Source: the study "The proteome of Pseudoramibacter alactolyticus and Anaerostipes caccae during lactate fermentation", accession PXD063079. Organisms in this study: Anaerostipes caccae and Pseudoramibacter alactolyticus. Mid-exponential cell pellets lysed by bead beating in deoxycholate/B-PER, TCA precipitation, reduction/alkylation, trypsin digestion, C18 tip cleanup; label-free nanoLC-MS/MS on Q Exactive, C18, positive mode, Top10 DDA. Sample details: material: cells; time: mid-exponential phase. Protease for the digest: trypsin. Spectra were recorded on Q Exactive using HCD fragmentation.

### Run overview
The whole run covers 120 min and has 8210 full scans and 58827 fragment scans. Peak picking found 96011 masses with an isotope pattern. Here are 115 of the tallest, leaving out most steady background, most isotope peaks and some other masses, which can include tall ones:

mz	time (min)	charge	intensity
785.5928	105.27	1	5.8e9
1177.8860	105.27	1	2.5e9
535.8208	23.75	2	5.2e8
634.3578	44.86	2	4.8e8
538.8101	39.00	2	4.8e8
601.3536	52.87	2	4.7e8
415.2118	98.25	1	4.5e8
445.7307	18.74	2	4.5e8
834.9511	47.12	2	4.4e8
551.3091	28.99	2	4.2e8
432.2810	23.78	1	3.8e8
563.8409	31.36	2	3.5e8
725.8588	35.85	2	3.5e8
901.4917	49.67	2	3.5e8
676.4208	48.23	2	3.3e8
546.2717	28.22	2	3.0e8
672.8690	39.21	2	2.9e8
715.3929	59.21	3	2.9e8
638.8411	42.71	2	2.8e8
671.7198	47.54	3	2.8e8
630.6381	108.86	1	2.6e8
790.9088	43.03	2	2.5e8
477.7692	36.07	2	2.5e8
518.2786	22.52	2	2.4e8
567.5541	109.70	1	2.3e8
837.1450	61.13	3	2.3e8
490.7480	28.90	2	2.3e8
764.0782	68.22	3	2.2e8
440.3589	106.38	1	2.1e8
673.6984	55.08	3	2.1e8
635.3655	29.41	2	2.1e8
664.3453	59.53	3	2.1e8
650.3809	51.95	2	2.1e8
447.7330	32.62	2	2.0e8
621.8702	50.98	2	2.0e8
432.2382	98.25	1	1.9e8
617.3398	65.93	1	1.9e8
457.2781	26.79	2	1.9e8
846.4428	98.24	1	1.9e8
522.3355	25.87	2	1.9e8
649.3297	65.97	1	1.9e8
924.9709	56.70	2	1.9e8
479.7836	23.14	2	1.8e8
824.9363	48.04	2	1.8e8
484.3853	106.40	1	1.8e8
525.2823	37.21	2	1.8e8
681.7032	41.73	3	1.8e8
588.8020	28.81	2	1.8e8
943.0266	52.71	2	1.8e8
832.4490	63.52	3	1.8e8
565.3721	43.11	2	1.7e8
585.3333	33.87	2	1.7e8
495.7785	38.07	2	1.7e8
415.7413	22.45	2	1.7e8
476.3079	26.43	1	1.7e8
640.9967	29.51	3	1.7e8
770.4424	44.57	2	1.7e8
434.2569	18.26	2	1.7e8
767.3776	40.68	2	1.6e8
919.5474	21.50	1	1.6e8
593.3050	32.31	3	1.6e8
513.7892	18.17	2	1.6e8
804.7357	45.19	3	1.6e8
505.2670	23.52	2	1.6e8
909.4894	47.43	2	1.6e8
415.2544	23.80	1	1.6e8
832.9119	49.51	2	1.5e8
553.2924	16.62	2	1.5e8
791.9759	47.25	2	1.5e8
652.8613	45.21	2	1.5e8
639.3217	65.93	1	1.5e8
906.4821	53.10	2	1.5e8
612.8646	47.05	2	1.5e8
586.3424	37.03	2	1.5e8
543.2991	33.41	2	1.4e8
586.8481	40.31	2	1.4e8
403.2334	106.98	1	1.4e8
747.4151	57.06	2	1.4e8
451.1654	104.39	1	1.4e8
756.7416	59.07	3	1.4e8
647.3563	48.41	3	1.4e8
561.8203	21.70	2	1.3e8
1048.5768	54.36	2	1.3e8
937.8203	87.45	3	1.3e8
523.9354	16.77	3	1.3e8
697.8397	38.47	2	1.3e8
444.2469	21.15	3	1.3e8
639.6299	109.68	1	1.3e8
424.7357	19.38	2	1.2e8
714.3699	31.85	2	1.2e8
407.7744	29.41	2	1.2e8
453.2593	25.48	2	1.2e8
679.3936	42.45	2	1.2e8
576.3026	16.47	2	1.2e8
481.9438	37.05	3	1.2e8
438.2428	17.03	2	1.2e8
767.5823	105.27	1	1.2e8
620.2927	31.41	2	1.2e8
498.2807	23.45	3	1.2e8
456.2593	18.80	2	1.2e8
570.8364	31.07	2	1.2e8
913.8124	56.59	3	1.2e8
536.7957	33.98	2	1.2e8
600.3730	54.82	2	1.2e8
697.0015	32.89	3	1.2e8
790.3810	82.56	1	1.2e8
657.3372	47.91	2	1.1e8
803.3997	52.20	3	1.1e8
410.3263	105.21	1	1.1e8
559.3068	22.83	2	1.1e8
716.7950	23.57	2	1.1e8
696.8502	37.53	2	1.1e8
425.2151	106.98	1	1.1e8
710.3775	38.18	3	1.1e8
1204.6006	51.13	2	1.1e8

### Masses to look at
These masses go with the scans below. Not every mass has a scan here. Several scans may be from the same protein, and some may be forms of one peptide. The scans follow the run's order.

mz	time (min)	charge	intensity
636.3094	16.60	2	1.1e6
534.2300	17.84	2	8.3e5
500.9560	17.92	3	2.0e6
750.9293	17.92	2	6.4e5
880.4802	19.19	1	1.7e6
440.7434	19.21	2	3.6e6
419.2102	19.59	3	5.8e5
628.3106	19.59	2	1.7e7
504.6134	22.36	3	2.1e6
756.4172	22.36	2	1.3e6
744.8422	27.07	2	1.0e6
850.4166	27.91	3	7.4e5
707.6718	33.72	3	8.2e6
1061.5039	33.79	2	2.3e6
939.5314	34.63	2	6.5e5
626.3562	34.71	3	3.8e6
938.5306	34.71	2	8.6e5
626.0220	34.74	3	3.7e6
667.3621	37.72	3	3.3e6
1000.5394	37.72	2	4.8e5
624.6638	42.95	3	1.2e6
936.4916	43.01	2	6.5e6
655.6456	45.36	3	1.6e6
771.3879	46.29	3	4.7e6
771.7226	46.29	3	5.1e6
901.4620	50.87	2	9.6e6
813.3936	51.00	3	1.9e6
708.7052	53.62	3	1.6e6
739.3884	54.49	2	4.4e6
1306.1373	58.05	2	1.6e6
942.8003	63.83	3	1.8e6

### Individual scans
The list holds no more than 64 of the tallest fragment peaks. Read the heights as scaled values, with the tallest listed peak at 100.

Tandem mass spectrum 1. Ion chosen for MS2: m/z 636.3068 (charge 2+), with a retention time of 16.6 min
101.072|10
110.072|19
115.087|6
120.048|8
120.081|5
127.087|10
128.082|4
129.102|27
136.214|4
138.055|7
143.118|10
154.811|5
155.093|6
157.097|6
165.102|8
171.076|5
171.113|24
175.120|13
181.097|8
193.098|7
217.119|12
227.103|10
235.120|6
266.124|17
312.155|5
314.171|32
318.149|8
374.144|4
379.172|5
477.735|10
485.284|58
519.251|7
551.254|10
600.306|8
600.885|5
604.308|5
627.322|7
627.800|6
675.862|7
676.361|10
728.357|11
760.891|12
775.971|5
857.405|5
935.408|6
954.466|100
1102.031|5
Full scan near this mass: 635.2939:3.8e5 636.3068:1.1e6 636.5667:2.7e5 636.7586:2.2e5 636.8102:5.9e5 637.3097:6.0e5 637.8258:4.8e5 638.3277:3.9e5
Labelled peaks: y8 954.466; y4 485.284; b2 171.113; y1 175.120; a2 143.118; y8++ 477.735; int(PE) 227.103; imm(Q) 101.072; y9++ 551.254; y5 600.306; b3 318.149; y9-CH4SO++ 519.251; parent-NH3++ 627.800; parent-CH4SO++ 604.308; y7 857.405
Hits:
  VAM(ox)PEQDPNVR	99%

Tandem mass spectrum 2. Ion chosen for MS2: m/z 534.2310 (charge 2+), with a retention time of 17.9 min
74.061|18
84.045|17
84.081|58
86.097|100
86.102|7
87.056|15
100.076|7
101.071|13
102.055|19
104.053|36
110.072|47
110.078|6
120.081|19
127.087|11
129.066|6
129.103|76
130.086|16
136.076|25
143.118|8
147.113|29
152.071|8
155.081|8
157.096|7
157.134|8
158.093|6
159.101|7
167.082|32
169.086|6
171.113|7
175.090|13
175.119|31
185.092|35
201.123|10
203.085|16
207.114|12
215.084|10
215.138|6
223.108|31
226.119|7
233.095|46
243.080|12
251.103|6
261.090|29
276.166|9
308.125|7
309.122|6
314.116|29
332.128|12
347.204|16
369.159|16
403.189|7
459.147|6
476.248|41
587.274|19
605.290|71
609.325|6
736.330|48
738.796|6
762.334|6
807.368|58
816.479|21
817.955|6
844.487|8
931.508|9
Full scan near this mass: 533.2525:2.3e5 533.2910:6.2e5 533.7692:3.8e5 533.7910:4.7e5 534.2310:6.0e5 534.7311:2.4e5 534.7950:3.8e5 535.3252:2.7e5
Labelled peaks: y5 605.290; y7 807.368; y6 736.330; a2 233.095; y4 476.248; imm(M) 104.053; y1 175.119; b2 261.090; b3-H2O 314.116; a1 102.055; y5-H2O 587.274; imm(T) 74.061; imm(E-H2O) 84.045; y3 347.204; b2-H2O 243.080; b3 332.128; y2 276.166; y1-NH3 158.093
Hits:
  EMAMEEATR	99%

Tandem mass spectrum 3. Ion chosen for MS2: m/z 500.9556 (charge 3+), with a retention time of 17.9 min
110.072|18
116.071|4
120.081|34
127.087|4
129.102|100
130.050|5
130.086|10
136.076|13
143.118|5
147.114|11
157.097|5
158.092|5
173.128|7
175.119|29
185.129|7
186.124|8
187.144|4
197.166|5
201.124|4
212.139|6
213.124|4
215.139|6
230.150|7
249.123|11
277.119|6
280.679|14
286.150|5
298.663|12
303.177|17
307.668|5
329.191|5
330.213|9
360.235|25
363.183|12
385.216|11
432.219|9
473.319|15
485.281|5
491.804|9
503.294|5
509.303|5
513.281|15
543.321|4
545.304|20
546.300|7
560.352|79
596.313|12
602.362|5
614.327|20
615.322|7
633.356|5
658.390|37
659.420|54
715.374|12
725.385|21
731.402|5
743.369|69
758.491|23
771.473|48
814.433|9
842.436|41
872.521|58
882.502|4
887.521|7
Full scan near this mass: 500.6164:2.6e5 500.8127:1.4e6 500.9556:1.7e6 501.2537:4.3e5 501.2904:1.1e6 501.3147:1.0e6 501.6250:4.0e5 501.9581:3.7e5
Labelled peaks: y5 560.352; b6 743.369; y6 659.420; b7 842.436; b2-NH3++ 120.081; y1 175.119; y3 360.235; y7 758.491; b5 614.327; b4 513.281; y4 473.319; y5++ 280.679; b5-H2O 596.313; b5-H2O++ 298.663; b6-H2O++ 363.183; a6 715.374; b3 385.216; y6++ 330.213; int(GK) 186.124; int(SI-CO) 173.128; a4 485.281; y1-NH3 158.092; b5++ 307.668; int(SI) 201.124; y5-NH3 543.321
Hits:
  RVEQTEVVSIGKR	99%
Probable co-eluting peptide: KTILIEQR/2 at m/z 500.81, with b2 230.150; y2 303.177; y3 432.219; y4 545.304; y5 658.390; y6 771.473; y7 872.521

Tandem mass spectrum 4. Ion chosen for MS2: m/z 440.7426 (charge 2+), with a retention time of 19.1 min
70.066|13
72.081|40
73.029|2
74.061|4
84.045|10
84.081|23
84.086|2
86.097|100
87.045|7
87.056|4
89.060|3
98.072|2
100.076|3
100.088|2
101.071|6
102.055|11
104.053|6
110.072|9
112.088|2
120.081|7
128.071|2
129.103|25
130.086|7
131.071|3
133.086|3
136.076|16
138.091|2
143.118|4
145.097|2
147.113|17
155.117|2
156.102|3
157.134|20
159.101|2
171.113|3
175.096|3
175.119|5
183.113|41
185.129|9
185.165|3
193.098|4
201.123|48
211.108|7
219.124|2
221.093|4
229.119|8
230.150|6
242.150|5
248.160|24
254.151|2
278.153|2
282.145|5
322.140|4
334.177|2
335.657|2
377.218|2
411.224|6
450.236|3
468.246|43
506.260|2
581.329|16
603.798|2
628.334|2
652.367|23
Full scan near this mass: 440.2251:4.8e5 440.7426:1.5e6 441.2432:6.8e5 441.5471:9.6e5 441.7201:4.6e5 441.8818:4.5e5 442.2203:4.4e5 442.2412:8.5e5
Labelled peaks: imm(L/I) 86.097; a2 201.123; y4 468.246; imm(V) 72.081; y1-H2O 129.103; y2 248.160; y6 652.367; imm(K-NH3) 84.081; int(AL-CO) 157.134; y1 147.113; imm(Y) 136.076; y5 581.329; a1 102.055; imm(E-H2O) 84.045; int(AL) 185.129; b2 229.119; y1-NH3 130.086; b2-H2O 211.108; y2-H2O 230.150; y3 411.224; int(ALG) 242.150; b3-H2O 282.145; imm(T) 74.061; int(VA-CO) 143.118; int(GYT) 322.140; int(GY-CO) 193.098; int(GY) 221.093; y4-H2O 450.236; int(VA) 171.113; int(LGY) 334.177
Hits:
  EVALGYTK	99%

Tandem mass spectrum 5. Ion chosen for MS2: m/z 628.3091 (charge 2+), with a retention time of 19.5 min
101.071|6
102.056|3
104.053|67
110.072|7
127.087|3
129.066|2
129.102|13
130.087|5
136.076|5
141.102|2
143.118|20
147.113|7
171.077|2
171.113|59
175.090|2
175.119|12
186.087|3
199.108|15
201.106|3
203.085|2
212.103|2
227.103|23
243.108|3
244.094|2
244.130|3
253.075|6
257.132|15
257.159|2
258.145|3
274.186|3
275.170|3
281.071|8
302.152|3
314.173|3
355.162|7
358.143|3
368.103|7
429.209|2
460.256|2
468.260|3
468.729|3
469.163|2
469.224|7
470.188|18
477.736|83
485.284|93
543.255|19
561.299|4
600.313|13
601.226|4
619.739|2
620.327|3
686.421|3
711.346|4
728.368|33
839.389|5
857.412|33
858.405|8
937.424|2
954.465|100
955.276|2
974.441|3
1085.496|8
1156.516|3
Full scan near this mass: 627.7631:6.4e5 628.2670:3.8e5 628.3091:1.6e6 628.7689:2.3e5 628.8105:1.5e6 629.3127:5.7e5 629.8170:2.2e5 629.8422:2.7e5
Relative to scan 1, this peptide measures about 16.00 Da lighter. Shared peaks include that scan's b2, y1, y4, y5, y7, y8 and y8++. Moved by the same mass, divided by the ion's charge: that scan's b3 to 302.152, y9++ to 543.255.
Labelled peaks: y8 954.465; y4 485.284; y8++ 477.736; imm(M) 104.053; b2 171.113; y6 728.368; y7 857.412; int(PE) 227.103; a2 143.118; y9++ 543.255; int(PEQD) 470.188; int(PE-CO) 199.108; y5 600.313; y1 175.119; y9 1085.496; int(PEQ) 355.162; y8-NH3++ 469.224; imm(Q) 101.071; y6-NH3 711.346; b3 302.152; y4-NH3 468.260; y8-H2O++ 468.729; imm(E) 102.056; y2 274.186; int(MPE) 358.143; int(AM) 203.085; int(PN) 212.103; y2-NH3 257.159; y7++ 429.209; int(AM-CO) 175.090; int(QD) 244.094
Hits:
  VAMPEQDPNVR	99%

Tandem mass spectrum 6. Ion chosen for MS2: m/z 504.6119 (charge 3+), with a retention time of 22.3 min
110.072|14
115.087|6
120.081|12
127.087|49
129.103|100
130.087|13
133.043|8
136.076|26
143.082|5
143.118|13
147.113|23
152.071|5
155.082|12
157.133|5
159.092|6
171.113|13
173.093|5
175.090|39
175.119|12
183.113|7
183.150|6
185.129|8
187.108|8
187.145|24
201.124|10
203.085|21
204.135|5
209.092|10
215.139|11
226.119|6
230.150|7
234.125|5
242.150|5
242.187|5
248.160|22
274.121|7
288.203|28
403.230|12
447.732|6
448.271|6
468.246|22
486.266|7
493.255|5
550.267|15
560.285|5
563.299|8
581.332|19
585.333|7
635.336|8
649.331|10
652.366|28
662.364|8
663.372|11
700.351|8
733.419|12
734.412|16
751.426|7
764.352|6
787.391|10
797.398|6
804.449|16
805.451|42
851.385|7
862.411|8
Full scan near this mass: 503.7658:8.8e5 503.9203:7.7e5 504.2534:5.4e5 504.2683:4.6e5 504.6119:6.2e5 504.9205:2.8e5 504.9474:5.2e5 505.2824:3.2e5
Against scan 4, the neutral mass is about 631.34 Da heavier. Shared peaks include that scan's y1, y2, y4, y5 and y6.
Labelled peaks: y1-H2O 129.103; y6 652.366; imm(Y) 136.076; y1 147.113; y2 248.160; y4 468.246; y5 581.332; y7-NH3 734.412; y1-NH3 130.087; imm(F) 120.081; y7-H2O 733.419; y2-H2O 230.150; y7 751.426; b2-NH3 226.119; int(ALG) 242.150
Hits:
  NKNFKEVALGYTK	99%
Probable co-eluting peptide: LKTGC(cam)VSDVM(ox)DLR/3 at m/z 503.92, with y1 175.119; b2 242.187; y2 288.203; y3 403.230; y4 550.267; b5 560.285; y5 649.331

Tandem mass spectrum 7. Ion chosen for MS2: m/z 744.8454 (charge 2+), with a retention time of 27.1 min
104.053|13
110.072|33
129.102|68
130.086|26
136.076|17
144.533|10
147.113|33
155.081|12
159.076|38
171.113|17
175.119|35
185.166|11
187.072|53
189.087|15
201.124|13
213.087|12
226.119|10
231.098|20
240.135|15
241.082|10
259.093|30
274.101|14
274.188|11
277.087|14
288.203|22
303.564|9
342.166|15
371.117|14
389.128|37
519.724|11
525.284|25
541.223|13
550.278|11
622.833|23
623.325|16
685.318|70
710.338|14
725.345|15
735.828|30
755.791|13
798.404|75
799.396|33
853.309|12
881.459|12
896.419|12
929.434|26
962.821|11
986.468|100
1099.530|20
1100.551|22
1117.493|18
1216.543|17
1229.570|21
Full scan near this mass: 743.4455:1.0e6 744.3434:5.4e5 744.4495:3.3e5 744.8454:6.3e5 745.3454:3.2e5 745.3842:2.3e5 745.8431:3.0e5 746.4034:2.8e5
Labelled peaks: y9 986.468; y7 798.404; y6 685.318; b2 187.072; a2 159.076; b4 389.128; y1 175.119; imm(H) 110.072; parent-NH3++ 735.828; y8 929.434; y5 525.284; y10 1099.530; int(LG) 171.113; b4-H2O 371.117; b3 274.101; imm(M) 104.053; b6-H2O 541.223; y10++ 550.278; y2 274.188
Hits:
  DASDLGMIC(cam)GGHVR with an M+1 precursor	99%

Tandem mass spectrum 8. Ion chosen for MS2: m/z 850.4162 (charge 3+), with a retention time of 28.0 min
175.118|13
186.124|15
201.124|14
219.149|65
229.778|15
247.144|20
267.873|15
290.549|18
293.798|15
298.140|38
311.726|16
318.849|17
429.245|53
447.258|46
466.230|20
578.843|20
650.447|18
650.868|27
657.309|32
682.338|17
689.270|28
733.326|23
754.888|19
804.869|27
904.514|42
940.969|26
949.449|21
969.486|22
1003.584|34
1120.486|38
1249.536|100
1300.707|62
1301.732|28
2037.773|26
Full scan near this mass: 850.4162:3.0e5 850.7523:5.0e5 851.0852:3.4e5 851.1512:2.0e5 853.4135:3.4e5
Labelled peaks: b11 1249.536; a2 219.149; y12 1300.707; y4-H2O 429.245; y4 447.258; y8 904.514; int(AEP) 298.140; b10 1120.486; y9 1003.584; y12++ 650.868; b6 733.326; b2 247.144; int(GK) 186.124; int(SI) 201.124
Hits:
  FVADYHMANAEPAEVSIEKN(deam)GKK	75%
  none of these	25%

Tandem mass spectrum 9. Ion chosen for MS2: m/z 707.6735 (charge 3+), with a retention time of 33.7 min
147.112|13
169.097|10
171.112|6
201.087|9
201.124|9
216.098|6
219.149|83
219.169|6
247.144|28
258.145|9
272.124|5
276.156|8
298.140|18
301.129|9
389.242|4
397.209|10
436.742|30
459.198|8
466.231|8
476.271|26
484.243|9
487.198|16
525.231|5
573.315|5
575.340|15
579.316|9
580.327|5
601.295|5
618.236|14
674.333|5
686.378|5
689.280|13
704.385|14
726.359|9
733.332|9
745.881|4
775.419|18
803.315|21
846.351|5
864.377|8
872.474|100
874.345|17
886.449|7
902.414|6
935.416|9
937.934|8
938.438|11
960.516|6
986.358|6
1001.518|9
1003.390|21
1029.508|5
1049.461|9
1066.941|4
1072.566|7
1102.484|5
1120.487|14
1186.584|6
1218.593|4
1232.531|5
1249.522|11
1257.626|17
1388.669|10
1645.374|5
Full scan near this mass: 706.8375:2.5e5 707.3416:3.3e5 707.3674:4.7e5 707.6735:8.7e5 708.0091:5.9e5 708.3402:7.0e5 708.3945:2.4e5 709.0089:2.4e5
Labelled peaks: y8 872.474; a2 219.149; y8++ 436.742; b2 247.144; y4 476.271; y7 775.419; int(AEP) 298.140; y12 1257.626; y5 575.340; y6 704.385; b10 1120.487; y1 147.112; y17++ isotope 938.438; b11 1249.522; int(PA) 169.097; y13 1388.669; int(PAEV) 397.209; int(AE) 201.087; int(SI) 201.124; int(PAEVS) 484.243; b8 935.416; y9 1001.518; b9 1049.461; b6 733.332; int(YH) 301.129; y2-H2O 258.145; b8-H2O++ 459.198; y2 276.156; b7 864.377; y17++ 937.934; y10 1072.566; y11 1186.584; y16++ 902.414; int(VA) 171.112; y6-H2O 686.378; b10-H2O 1102.484; b7-H2O 846.351; b9++ 525.231; y3 389.242
Hits:
  FVADYHMANAEPAEVSIEK	99%

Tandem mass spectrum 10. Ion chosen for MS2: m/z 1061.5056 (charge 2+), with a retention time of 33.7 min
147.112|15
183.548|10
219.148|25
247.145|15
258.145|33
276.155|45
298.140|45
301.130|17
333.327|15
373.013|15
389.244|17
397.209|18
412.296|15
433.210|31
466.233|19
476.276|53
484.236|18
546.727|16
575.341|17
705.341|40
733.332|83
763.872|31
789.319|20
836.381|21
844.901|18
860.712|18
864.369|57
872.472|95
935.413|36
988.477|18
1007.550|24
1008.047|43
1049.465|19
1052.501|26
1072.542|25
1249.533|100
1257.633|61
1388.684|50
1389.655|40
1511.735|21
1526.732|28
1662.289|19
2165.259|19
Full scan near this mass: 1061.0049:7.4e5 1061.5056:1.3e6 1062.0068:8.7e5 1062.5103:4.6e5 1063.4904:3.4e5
Labelled peaks: b11 1249.533; y8 872.472; b6 733.332; y12 1257.633; b7 864.369; y4 476.276; y13 1388.684; int(AEP) 298.140; y2 276.155; a6 705.341; b8 935.413; y2-H2O 258.145; b4 433.210; parent-NH3++ 1052.501; a2 219.148; y10 1072.542; y15-NH3++ 836.381; b9 1049.465; y15++ 844.901; int(PAEV) 397.209; y5 575.341; int(YH) 301.130; y3 389.244; b2 247.145; y1 147.112
Hits:
  FVADYHMANAEPAEVSIEK with an M+1 precursor	99%

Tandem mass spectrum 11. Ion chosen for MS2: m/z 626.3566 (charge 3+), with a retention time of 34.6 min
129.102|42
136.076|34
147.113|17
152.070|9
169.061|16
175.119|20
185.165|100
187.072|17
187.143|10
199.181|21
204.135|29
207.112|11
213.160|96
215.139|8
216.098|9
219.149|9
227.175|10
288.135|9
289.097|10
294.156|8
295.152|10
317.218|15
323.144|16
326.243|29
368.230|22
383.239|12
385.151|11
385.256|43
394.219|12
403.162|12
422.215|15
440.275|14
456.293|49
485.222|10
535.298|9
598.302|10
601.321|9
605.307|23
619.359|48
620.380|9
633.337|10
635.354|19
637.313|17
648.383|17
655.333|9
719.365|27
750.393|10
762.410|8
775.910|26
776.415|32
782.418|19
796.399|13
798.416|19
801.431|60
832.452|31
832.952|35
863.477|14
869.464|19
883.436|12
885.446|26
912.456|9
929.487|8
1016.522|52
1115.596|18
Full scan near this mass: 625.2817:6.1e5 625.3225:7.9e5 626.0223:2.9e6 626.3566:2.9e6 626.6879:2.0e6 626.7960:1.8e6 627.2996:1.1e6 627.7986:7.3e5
Labelled peaks: a2 185.165; b2 213.160; y7 801.431; y9 1016.522; y1-H2O 129.102; y16++ isotope 832.952; y15++ isotope 776.415; y16++ 832.452; y2 204.135; b3 326.243; y14++ 719.365; y15++ 775.910; y5 605.307; y10 1115.596; y1 147.113; int(GAGH) 323.144; y3 317.218; int(PVC(cam)QI) 598.302; y12++ 655.333; y8-NH3 912.456; int(GHV) 294.156; y8 929.487
Hits:
  LVILGAGHVSQPVC(cam)QIGK with an M+1 precursor	99%

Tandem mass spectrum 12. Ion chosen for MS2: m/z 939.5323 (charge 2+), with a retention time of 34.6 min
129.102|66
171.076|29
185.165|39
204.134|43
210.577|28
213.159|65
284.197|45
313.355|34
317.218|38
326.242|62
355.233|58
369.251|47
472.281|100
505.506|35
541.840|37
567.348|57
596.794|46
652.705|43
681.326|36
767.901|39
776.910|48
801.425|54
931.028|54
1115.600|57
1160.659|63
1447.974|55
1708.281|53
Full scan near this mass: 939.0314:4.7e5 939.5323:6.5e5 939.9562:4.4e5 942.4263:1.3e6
Labelled peaks: y1-H2O 129.102; b2 213.159; b3 326.242; int(ILGA) 355.233; y10 1115.600; y7 801.425; int(ILG) 284.197; y2 204.134; a2 185.165; y3 317.218
Hits:
  LVILGAGHVSQPVC(cam)QIGK with an M+2 precursor	90%

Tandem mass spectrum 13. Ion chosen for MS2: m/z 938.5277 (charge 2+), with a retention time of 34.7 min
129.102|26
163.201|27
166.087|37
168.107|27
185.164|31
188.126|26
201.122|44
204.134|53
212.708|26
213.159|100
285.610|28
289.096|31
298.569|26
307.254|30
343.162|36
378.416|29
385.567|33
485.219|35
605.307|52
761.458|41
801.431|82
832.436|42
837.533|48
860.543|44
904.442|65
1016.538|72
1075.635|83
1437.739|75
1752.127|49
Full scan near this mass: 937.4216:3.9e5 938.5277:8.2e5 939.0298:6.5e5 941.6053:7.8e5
Labelled peaks: b2 213.159; b11 1075.635; y7 801.431; y14 1437.739; y9 1016.538; y2 204.134; y5 605.307; b9 860.543; y16++ 832.436; b8 761.458; int(QPVC(cam)) 485.219; a2 185.164; int(C(cam)Q) 289.096; y1-H2O 129.102
Hits:
  LVILGAGHVSQPVC(cam)QIGK	90%

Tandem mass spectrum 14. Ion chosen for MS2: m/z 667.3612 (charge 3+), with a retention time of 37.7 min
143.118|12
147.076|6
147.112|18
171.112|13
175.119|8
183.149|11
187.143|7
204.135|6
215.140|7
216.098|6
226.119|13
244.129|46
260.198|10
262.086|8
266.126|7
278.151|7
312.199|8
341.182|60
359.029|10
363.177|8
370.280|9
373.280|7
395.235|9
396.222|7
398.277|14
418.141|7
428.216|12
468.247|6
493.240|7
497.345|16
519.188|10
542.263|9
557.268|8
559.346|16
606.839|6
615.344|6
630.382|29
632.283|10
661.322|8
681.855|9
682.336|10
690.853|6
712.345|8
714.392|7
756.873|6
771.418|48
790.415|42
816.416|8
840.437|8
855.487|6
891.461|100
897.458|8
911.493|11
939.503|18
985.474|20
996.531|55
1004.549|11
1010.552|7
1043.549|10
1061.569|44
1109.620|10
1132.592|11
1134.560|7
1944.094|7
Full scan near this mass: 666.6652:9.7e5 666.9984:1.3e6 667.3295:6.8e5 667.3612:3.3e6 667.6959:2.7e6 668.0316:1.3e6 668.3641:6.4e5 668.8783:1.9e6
Labelled peaks: y8 891.461; b11 996.531; b8 771.418; y10 1061.569; y7 790.415; y6 630.382; b10 939.503; y1 147.112; y5 559.346; b5 497.345; b4 398.277; int(GPA) 226.119; int(VA) 171.112; int(VA-CO) 143.118; y11 1132.592; y9 1004.549; y2 260.198; b12 1109.620; y10-H2O 1043.549; a4 370.280; int(TC(cam)) 262.086; y3++ 187.143; y3 373.280; int(C(cam)AGE) 418.141; int(IT) 215.140; b7 714.392; y12++ 615.344
Hits:
  KVAVVGC(cam)GPAGITC(cam)AGELIK	99%

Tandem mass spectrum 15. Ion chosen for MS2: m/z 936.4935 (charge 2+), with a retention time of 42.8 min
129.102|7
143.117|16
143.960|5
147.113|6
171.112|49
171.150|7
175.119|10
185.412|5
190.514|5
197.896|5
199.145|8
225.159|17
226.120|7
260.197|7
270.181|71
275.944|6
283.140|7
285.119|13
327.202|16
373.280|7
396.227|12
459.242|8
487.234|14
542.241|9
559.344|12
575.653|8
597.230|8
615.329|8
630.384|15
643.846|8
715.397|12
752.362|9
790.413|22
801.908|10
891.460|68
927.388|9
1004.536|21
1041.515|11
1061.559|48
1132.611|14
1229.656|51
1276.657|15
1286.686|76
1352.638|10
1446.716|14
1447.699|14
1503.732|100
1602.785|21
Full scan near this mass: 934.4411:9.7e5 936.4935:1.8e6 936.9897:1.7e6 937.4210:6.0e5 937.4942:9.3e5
Compared with scan 14, the neutral mass is about 128.09 Da lighter. The peaks in common include that scan's y5, y6, y7, y8, y9, y10, y11 and y12++. Moved by the same mass: scan 14's b4 to 270.181 (b3 here).
Labelled peaks: y15 1503.732; y13 1286.686; b3 270.181; y8 891.460; y12 1229.656; b2 171.112; y10 1061.559; y7 790.413; y16 1602.785; y9 1004.536; a2 143.117; int(AVVG) 327.202; y6 630.384; y11 1132.611; y14 1446.716; y5 559.344; b15-H2O 1352.638; y16++ 801.908; y15++ 752.362; y12++ 615.329; int(VV) 199.145; y13++ 643.846; y2 260.197; y1-H2O 129.102; y3 373.280; int(VV-CO) 171.150; int(GPAG) 283.140; int(GPA) 226.120; y1 147.113
Hits:
  VAVVGC(cam)GPAGITC(cam)AGELIK	99%

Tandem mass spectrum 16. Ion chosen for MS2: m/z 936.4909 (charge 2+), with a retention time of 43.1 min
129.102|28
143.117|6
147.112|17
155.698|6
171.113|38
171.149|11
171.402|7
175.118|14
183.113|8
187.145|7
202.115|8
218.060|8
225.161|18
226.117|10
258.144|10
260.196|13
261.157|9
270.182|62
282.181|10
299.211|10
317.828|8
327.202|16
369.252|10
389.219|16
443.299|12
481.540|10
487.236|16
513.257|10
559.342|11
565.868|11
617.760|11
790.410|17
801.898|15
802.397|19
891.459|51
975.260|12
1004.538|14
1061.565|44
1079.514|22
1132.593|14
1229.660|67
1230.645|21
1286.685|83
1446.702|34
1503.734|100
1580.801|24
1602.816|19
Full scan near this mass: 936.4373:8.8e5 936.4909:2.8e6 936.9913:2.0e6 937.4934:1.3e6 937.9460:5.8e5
Same precursor as scan 15 and at about the same time. Shared peaks include scan 15's y10, y11, y12, y13, y14, y15, y16 and y16++.
Labelled peaks: y15 1503.734; y13 1286.685; y12 1229.660; b3 270.182; y8 891.459; y10 1061.565; b2 171.113; y14 1446.702; y1-H2O 129.102; y16 1602.816; y16++ isotope 802.397; y7 790.410; y1 147.112; int(AVVG) 327.202; y16++ 801.898; y11 1132.593; y9 1004.538; y2 260.196; y5 559.342; int(GPA) 226.117; b4 369.252; int(GC(cam)) 218.060; a2 143.117
Hits:
  VAVVGC(cam)GPAGITC(cam)AGELIK	99%

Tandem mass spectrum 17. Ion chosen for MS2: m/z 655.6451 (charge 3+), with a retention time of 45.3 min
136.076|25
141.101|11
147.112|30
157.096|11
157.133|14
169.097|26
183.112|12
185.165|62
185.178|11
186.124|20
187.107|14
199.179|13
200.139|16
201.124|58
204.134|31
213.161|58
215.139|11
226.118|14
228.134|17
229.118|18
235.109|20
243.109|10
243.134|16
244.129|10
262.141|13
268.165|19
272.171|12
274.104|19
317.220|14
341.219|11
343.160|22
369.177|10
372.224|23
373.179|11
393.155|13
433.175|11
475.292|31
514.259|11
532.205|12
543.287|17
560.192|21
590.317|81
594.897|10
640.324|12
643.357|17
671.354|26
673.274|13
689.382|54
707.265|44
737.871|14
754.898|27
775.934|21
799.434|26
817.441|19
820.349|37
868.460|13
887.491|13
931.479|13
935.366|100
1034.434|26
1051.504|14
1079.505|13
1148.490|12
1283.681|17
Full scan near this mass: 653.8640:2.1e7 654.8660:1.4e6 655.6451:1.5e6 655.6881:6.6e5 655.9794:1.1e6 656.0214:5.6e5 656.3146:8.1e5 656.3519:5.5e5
Labelled peaks: b7 935.366; y6 590.317; y4-NH3++ 201.124; y7 689.382; b5 707.265; b6 820.349; y2 204.134; y5 475.292; y1 147.112; y8-H2O 799.434; b8 1034.434; int(QVD) 343.160; b4 560.192; y2-H2O 186.124; a2 235.109; y8 817.441; int(DGT) 274.104; int(ID) 229.118; int(QV) 228.134; int(QV-CO) 200.139; y3 317.220; y2-NH3 187.107; y9 931.479; b9 1148.490; int(TI) 215.139; int(NQ) 243.109
Hits:
  DFC(cam)HFIDVNQVDGTIGK	99%

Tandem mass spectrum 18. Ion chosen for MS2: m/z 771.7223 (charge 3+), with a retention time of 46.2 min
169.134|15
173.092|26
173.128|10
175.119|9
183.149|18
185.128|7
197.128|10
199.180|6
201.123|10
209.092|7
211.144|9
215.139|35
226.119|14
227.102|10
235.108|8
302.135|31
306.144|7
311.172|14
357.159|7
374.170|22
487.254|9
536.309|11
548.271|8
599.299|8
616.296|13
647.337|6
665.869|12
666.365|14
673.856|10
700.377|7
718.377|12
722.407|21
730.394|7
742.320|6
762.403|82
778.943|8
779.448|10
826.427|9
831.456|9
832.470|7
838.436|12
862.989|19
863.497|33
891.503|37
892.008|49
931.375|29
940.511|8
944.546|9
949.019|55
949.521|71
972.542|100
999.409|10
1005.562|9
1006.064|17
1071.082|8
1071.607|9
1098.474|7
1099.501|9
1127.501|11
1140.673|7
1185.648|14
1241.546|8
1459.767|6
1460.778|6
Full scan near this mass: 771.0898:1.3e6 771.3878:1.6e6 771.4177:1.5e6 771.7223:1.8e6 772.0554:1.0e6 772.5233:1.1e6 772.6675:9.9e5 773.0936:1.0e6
Labelled peaks: y8 972.542; y6 762.403; b8 931.375; int(PEF) 374.170; int(PVN) 311.172; b2-NH3 226.119; y10 1185.648; int(PEFIE) 616.296; b10 1127.501; y4 536.309; a10 1099.501; y9 1071.607; int(IPEF) 487.254; b5 599.299; b11 1241.546; int(PC(cam)V) 357.159; y5-H2O 647.337
Hits:
  NKPC(cam)VN(deam)GC(cam)PVNVPIPEFIEK with an M+1 precursor	85%
  none of these	15%

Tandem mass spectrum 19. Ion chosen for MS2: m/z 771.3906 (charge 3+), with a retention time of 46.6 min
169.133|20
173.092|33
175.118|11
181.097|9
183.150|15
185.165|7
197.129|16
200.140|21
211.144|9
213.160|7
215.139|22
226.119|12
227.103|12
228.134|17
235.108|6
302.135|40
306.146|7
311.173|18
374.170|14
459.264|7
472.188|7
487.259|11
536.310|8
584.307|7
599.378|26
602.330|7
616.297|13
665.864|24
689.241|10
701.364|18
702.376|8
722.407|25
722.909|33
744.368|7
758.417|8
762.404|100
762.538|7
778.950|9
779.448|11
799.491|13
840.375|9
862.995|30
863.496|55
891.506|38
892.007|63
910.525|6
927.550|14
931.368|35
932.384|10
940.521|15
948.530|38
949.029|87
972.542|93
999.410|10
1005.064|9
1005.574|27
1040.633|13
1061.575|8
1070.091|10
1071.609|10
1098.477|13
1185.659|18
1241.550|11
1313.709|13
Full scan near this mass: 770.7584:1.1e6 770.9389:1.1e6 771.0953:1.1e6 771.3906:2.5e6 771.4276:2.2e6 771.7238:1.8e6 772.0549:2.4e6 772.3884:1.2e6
Labelled peaks: y6 762.404; y8 972.542; b8 931.368; int(PVN) 311.173; y10 1185.659; int(PEF) 374.170; int(PEFIE) 616.297; b2-NH3 226.119; b11 1241.550; int(IPEF) 487.259; y9 1071.609; int(PC(cam)VN(deam)GC(cam)) 689.241; y4 536.310; int(PC(cam)VN(deam)) 472.188; int(PIPEF) 584.307
Hits:
  NKPC(cam)VN(deam)GC(cam)PVNVPIPEFIEK	50%
  N(deam)KPC(cam)VNGC(cam)PVNVPIPEFIEK	20%
  none of these	30%

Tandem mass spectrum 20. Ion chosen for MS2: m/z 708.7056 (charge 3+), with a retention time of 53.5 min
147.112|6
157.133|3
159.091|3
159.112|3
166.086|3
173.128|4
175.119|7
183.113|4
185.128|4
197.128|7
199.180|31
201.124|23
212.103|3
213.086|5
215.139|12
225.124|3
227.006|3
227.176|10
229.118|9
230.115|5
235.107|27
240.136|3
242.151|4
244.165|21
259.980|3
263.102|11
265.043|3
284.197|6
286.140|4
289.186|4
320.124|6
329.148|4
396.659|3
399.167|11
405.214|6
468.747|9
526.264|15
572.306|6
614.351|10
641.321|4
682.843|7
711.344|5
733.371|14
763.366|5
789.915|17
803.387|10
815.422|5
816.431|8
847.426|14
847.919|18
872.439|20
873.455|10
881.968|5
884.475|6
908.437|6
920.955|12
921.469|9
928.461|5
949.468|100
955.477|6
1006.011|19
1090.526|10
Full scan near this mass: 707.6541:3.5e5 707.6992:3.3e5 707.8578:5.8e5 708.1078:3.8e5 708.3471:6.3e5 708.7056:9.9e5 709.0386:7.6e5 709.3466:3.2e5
Labelled peaks: y16++ 949.468; a2 199.180; int(FD-CO) 235.107; int(TV) 201.124; y17++ 1006.011; y13++ 789.915; y8++ 526.264; y12++ 733.371; y14++ 847.426; y15++ 920.955; int(IT) 215.139; int(FD) 263.102; b2 227.176; y7++ 468.747; int(DI) 229.118; y1 175.119; y11++ 682.843; int(IT-H2O) 197.128; int(GFD) 320.124; b3 284.197; y6-NH3 763.366; int(TV-H2O) 183.113; int(TV-CO) 173.128
Hits:
  ILGFDITVVDDREEFVTR	99%

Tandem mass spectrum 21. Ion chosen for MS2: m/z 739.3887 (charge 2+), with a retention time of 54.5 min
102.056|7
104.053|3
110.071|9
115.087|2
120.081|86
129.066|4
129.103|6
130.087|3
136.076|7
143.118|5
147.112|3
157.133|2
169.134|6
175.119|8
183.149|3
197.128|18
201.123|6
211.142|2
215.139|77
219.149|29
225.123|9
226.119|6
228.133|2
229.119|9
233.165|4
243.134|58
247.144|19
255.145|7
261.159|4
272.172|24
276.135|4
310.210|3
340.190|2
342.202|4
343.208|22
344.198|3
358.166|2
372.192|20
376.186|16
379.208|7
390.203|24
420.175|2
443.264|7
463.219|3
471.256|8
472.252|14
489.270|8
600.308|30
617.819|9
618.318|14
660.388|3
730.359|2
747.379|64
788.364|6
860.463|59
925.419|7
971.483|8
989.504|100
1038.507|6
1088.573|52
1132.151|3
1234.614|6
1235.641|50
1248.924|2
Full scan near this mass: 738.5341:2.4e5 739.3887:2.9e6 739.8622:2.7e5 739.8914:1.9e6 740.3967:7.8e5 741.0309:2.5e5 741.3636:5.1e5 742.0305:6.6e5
Labelled peaks: y8 989.504; imm(F) 120.081; a2 215.139; y6 747.379; y7 860.463; b2 243.134; y9 1088.573; y10 1235.641; y5 600.308; int(FV-CO) 219.149; y2 272.172; b3 390.203; y3 343.208; b3-H2O 372.192; int(FV) 247.144; int(FVE) 376.186; y4 472.252; b5 618.318; int(VE) 229.119; b2-H2O 225.123; y1 175.119; b4 489.270; b4-H2O 471.256; y2-NH3 255.145; a1 102.056; int(VE-CO) 201.123; int(IF-CO) 233.165; int(IF) 261.159; int(VEL) 342.202; int(FQ) 276.135
Hits:
  EIFVELFQEAPR	99%

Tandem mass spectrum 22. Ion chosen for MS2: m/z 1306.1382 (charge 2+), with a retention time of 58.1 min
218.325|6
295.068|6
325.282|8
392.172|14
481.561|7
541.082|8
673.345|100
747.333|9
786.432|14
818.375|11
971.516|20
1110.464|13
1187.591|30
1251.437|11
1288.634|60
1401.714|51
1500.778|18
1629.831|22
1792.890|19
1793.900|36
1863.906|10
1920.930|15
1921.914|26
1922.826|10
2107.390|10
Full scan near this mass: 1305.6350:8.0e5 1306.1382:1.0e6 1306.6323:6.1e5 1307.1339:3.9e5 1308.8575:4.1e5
Labelled peaks: y6 673.345; y12 1288.634; y13 1401.714; y16 isotope 1793.900; y11 1187.591; y15 1629.831; y9 971.516; y16 1792.890; y14 1500.778; y18 1920.930; y7 786.432; y3 392.172; b11 1110.464; b9 818.375; y17 1863.906; b8 747.333
Hits:
  VAAGDFEGAYEVITSENALPAIC(cam)GR with an M+1 precursor	99%

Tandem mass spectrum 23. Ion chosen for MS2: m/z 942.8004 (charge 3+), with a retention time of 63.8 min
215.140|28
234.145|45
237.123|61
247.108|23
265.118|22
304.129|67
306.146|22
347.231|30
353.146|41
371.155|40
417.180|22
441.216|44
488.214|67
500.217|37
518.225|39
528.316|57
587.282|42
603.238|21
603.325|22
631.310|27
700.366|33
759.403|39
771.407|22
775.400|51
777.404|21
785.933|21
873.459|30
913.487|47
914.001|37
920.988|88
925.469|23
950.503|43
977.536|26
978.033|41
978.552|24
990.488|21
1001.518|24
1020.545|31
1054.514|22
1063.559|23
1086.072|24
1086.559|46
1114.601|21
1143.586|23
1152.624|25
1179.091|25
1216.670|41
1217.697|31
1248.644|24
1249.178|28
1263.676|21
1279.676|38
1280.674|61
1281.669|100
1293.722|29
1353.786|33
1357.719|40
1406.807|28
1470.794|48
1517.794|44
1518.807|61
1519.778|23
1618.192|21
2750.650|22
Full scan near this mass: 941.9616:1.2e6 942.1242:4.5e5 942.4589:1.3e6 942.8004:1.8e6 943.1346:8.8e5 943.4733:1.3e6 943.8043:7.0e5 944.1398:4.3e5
Labelled peaks: b3-H2O 304.129; a2 237.123; y14 1470.794; y18++ 913.487; y2 234.145; y13 1357.719; y20++ 1020.545; y3 347.231; y13-CH4SO 1293.722; y14-CH4SO 1406.807; y23++ 1179.091; y21++ 1086.072; y22++ 1143.586; b2-H2O 247.108; b2 265.118; int(MDVA) 417.180; int(TGF) 306.146
Hits:
  YTGFADMDVANAVLGGEHGVM(ox)LTILSK with an M+1 precursor	85%
  YTGFADMDVANAVLGGEH(ox)GVMLTILSK with an M+1 precursor	5%

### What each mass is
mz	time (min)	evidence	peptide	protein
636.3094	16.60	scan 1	VAM(ox)PEQDPNVR	gltA
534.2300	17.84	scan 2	EMAMEEATR	gltA
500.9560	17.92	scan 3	RVEQTEVVSIGKR	Xanthine dehydrogenase accessory factor (B0MJD8)
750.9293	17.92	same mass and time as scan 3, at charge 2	RVEQTEVVSIGKR	Xanthine dehydrogenase accessory factor (B0MJD8)
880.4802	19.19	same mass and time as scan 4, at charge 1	EVALGYTK	gltA
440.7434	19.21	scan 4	EVALGYTK	gltA
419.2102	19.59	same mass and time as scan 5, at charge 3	VAMPEQDPNVR	gltA
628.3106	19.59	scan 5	VAMPEQDPNVR	gltA
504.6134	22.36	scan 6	NKNFKEVALGYTK	gltA
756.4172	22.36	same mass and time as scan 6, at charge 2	NKNFKEVALGYTK	gltA
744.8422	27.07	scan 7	DASDLGMIC(cam)GGHVR with an M+1 precursor	Xanthine dehydrogenase accessory factor (B0MJD8)
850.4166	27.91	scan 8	FVADYHMANAEPAEVSIEKN(deam)GKK (uncertain)	gltA, if the peptide is right
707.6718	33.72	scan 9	FVADYHMANAEPAEVSIEK	gltA
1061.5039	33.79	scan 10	FVADYHMANAEPAEVSIEK with an M+1 precursor	gltA
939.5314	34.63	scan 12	LVILGAGHVSQPVC(cam)QIGK with an M+2 precursor	Xanthine dehydrogenase accessory factor (B0MJD8)
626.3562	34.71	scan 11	LVILGAGHVSQPVC(cam)QIGK with an M+1 precursor	Xanthine dehydrogenase accessory factor (B0MJD8)
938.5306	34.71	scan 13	LVILGAGHVSQPVC(cam)QIGK	Xanthine dehydrogenase accessory factor (B0MJD8)
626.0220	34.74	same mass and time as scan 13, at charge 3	LVILGAGHVSQPVC(cam)QIGK	Xanthine dehydrogenase accessory factor (B0MJD8)
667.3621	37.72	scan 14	KVAVVGC(cam)GPAGITC(cam)AGELIK	gltA
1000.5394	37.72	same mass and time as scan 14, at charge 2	KVAVVGC(cam)GPAGITC(cam)AGELIK	gltA
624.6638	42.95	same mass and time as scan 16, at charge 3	VAVVGC(cam)GPAGITC(cam)AGELIK	gltA
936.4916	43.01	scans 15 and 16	VAVVGC(cam)GPAGITC(cam)AGELIK	gltA
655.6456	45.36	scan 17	DFC(cam)HFIDVNQVDGTIGK	PTS system, glucitol/sorbitol-specific, IIA component (B0MGB4)
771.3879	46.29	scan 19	NKPC(cam)VN(deam)GC(cam)PVNVPIPEFIEK (uncertain)	gltA, if the peptide is right
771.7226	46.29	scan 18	NKPC(cam)VN(deam)GC(cam)PVNVPIPEFIEK with an M+1 precursor	gltA
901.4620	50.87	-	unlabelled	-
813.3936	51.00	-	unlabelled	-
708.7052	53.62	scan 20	ILGFDITVVDDREEFVTR	Xanthine dehydrogenase accessory factor (B0MJD8)
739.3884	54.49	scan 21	EIFVELFQEAPR	Xanthine dehydrogenase accessory factor (B0MJD8)
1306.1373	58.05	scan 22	VAAGDFEGAYEVITSENALPAIC(cam)GR with an M+1 precursor	gltA
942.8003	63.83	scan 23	YTGFADMDVANAVLGGEHGVM(ox)LTILSK with an M+1 precursor (site uncertain)	Xanthine dehydrogenase accessory factor (B0MJD8)

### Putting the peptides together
- Scans 1, 2, 4, 5, 6, 9, 10, 14, 15, 16, 18 and 22: 9 peptides of Glutamate synthase (NADPH), homotetrameric (gltA, B0MGB5, Anaerostipes caccae). These scans cover residues 9-41, 47-91, 120-138 and 142-161 of its 462 residues. Scans 8 and 19 may belong here too.
- Scans 3, 7, 11, 12, 13, 20, 21 and 23: 6 peptides of Xanthine dehydrogenase accessory factor (ANACAC_03750, B0MJD8, Anaerostipes caccae). These scans cover residues 45-105, 220-246 and 300-313 of its 319 residues.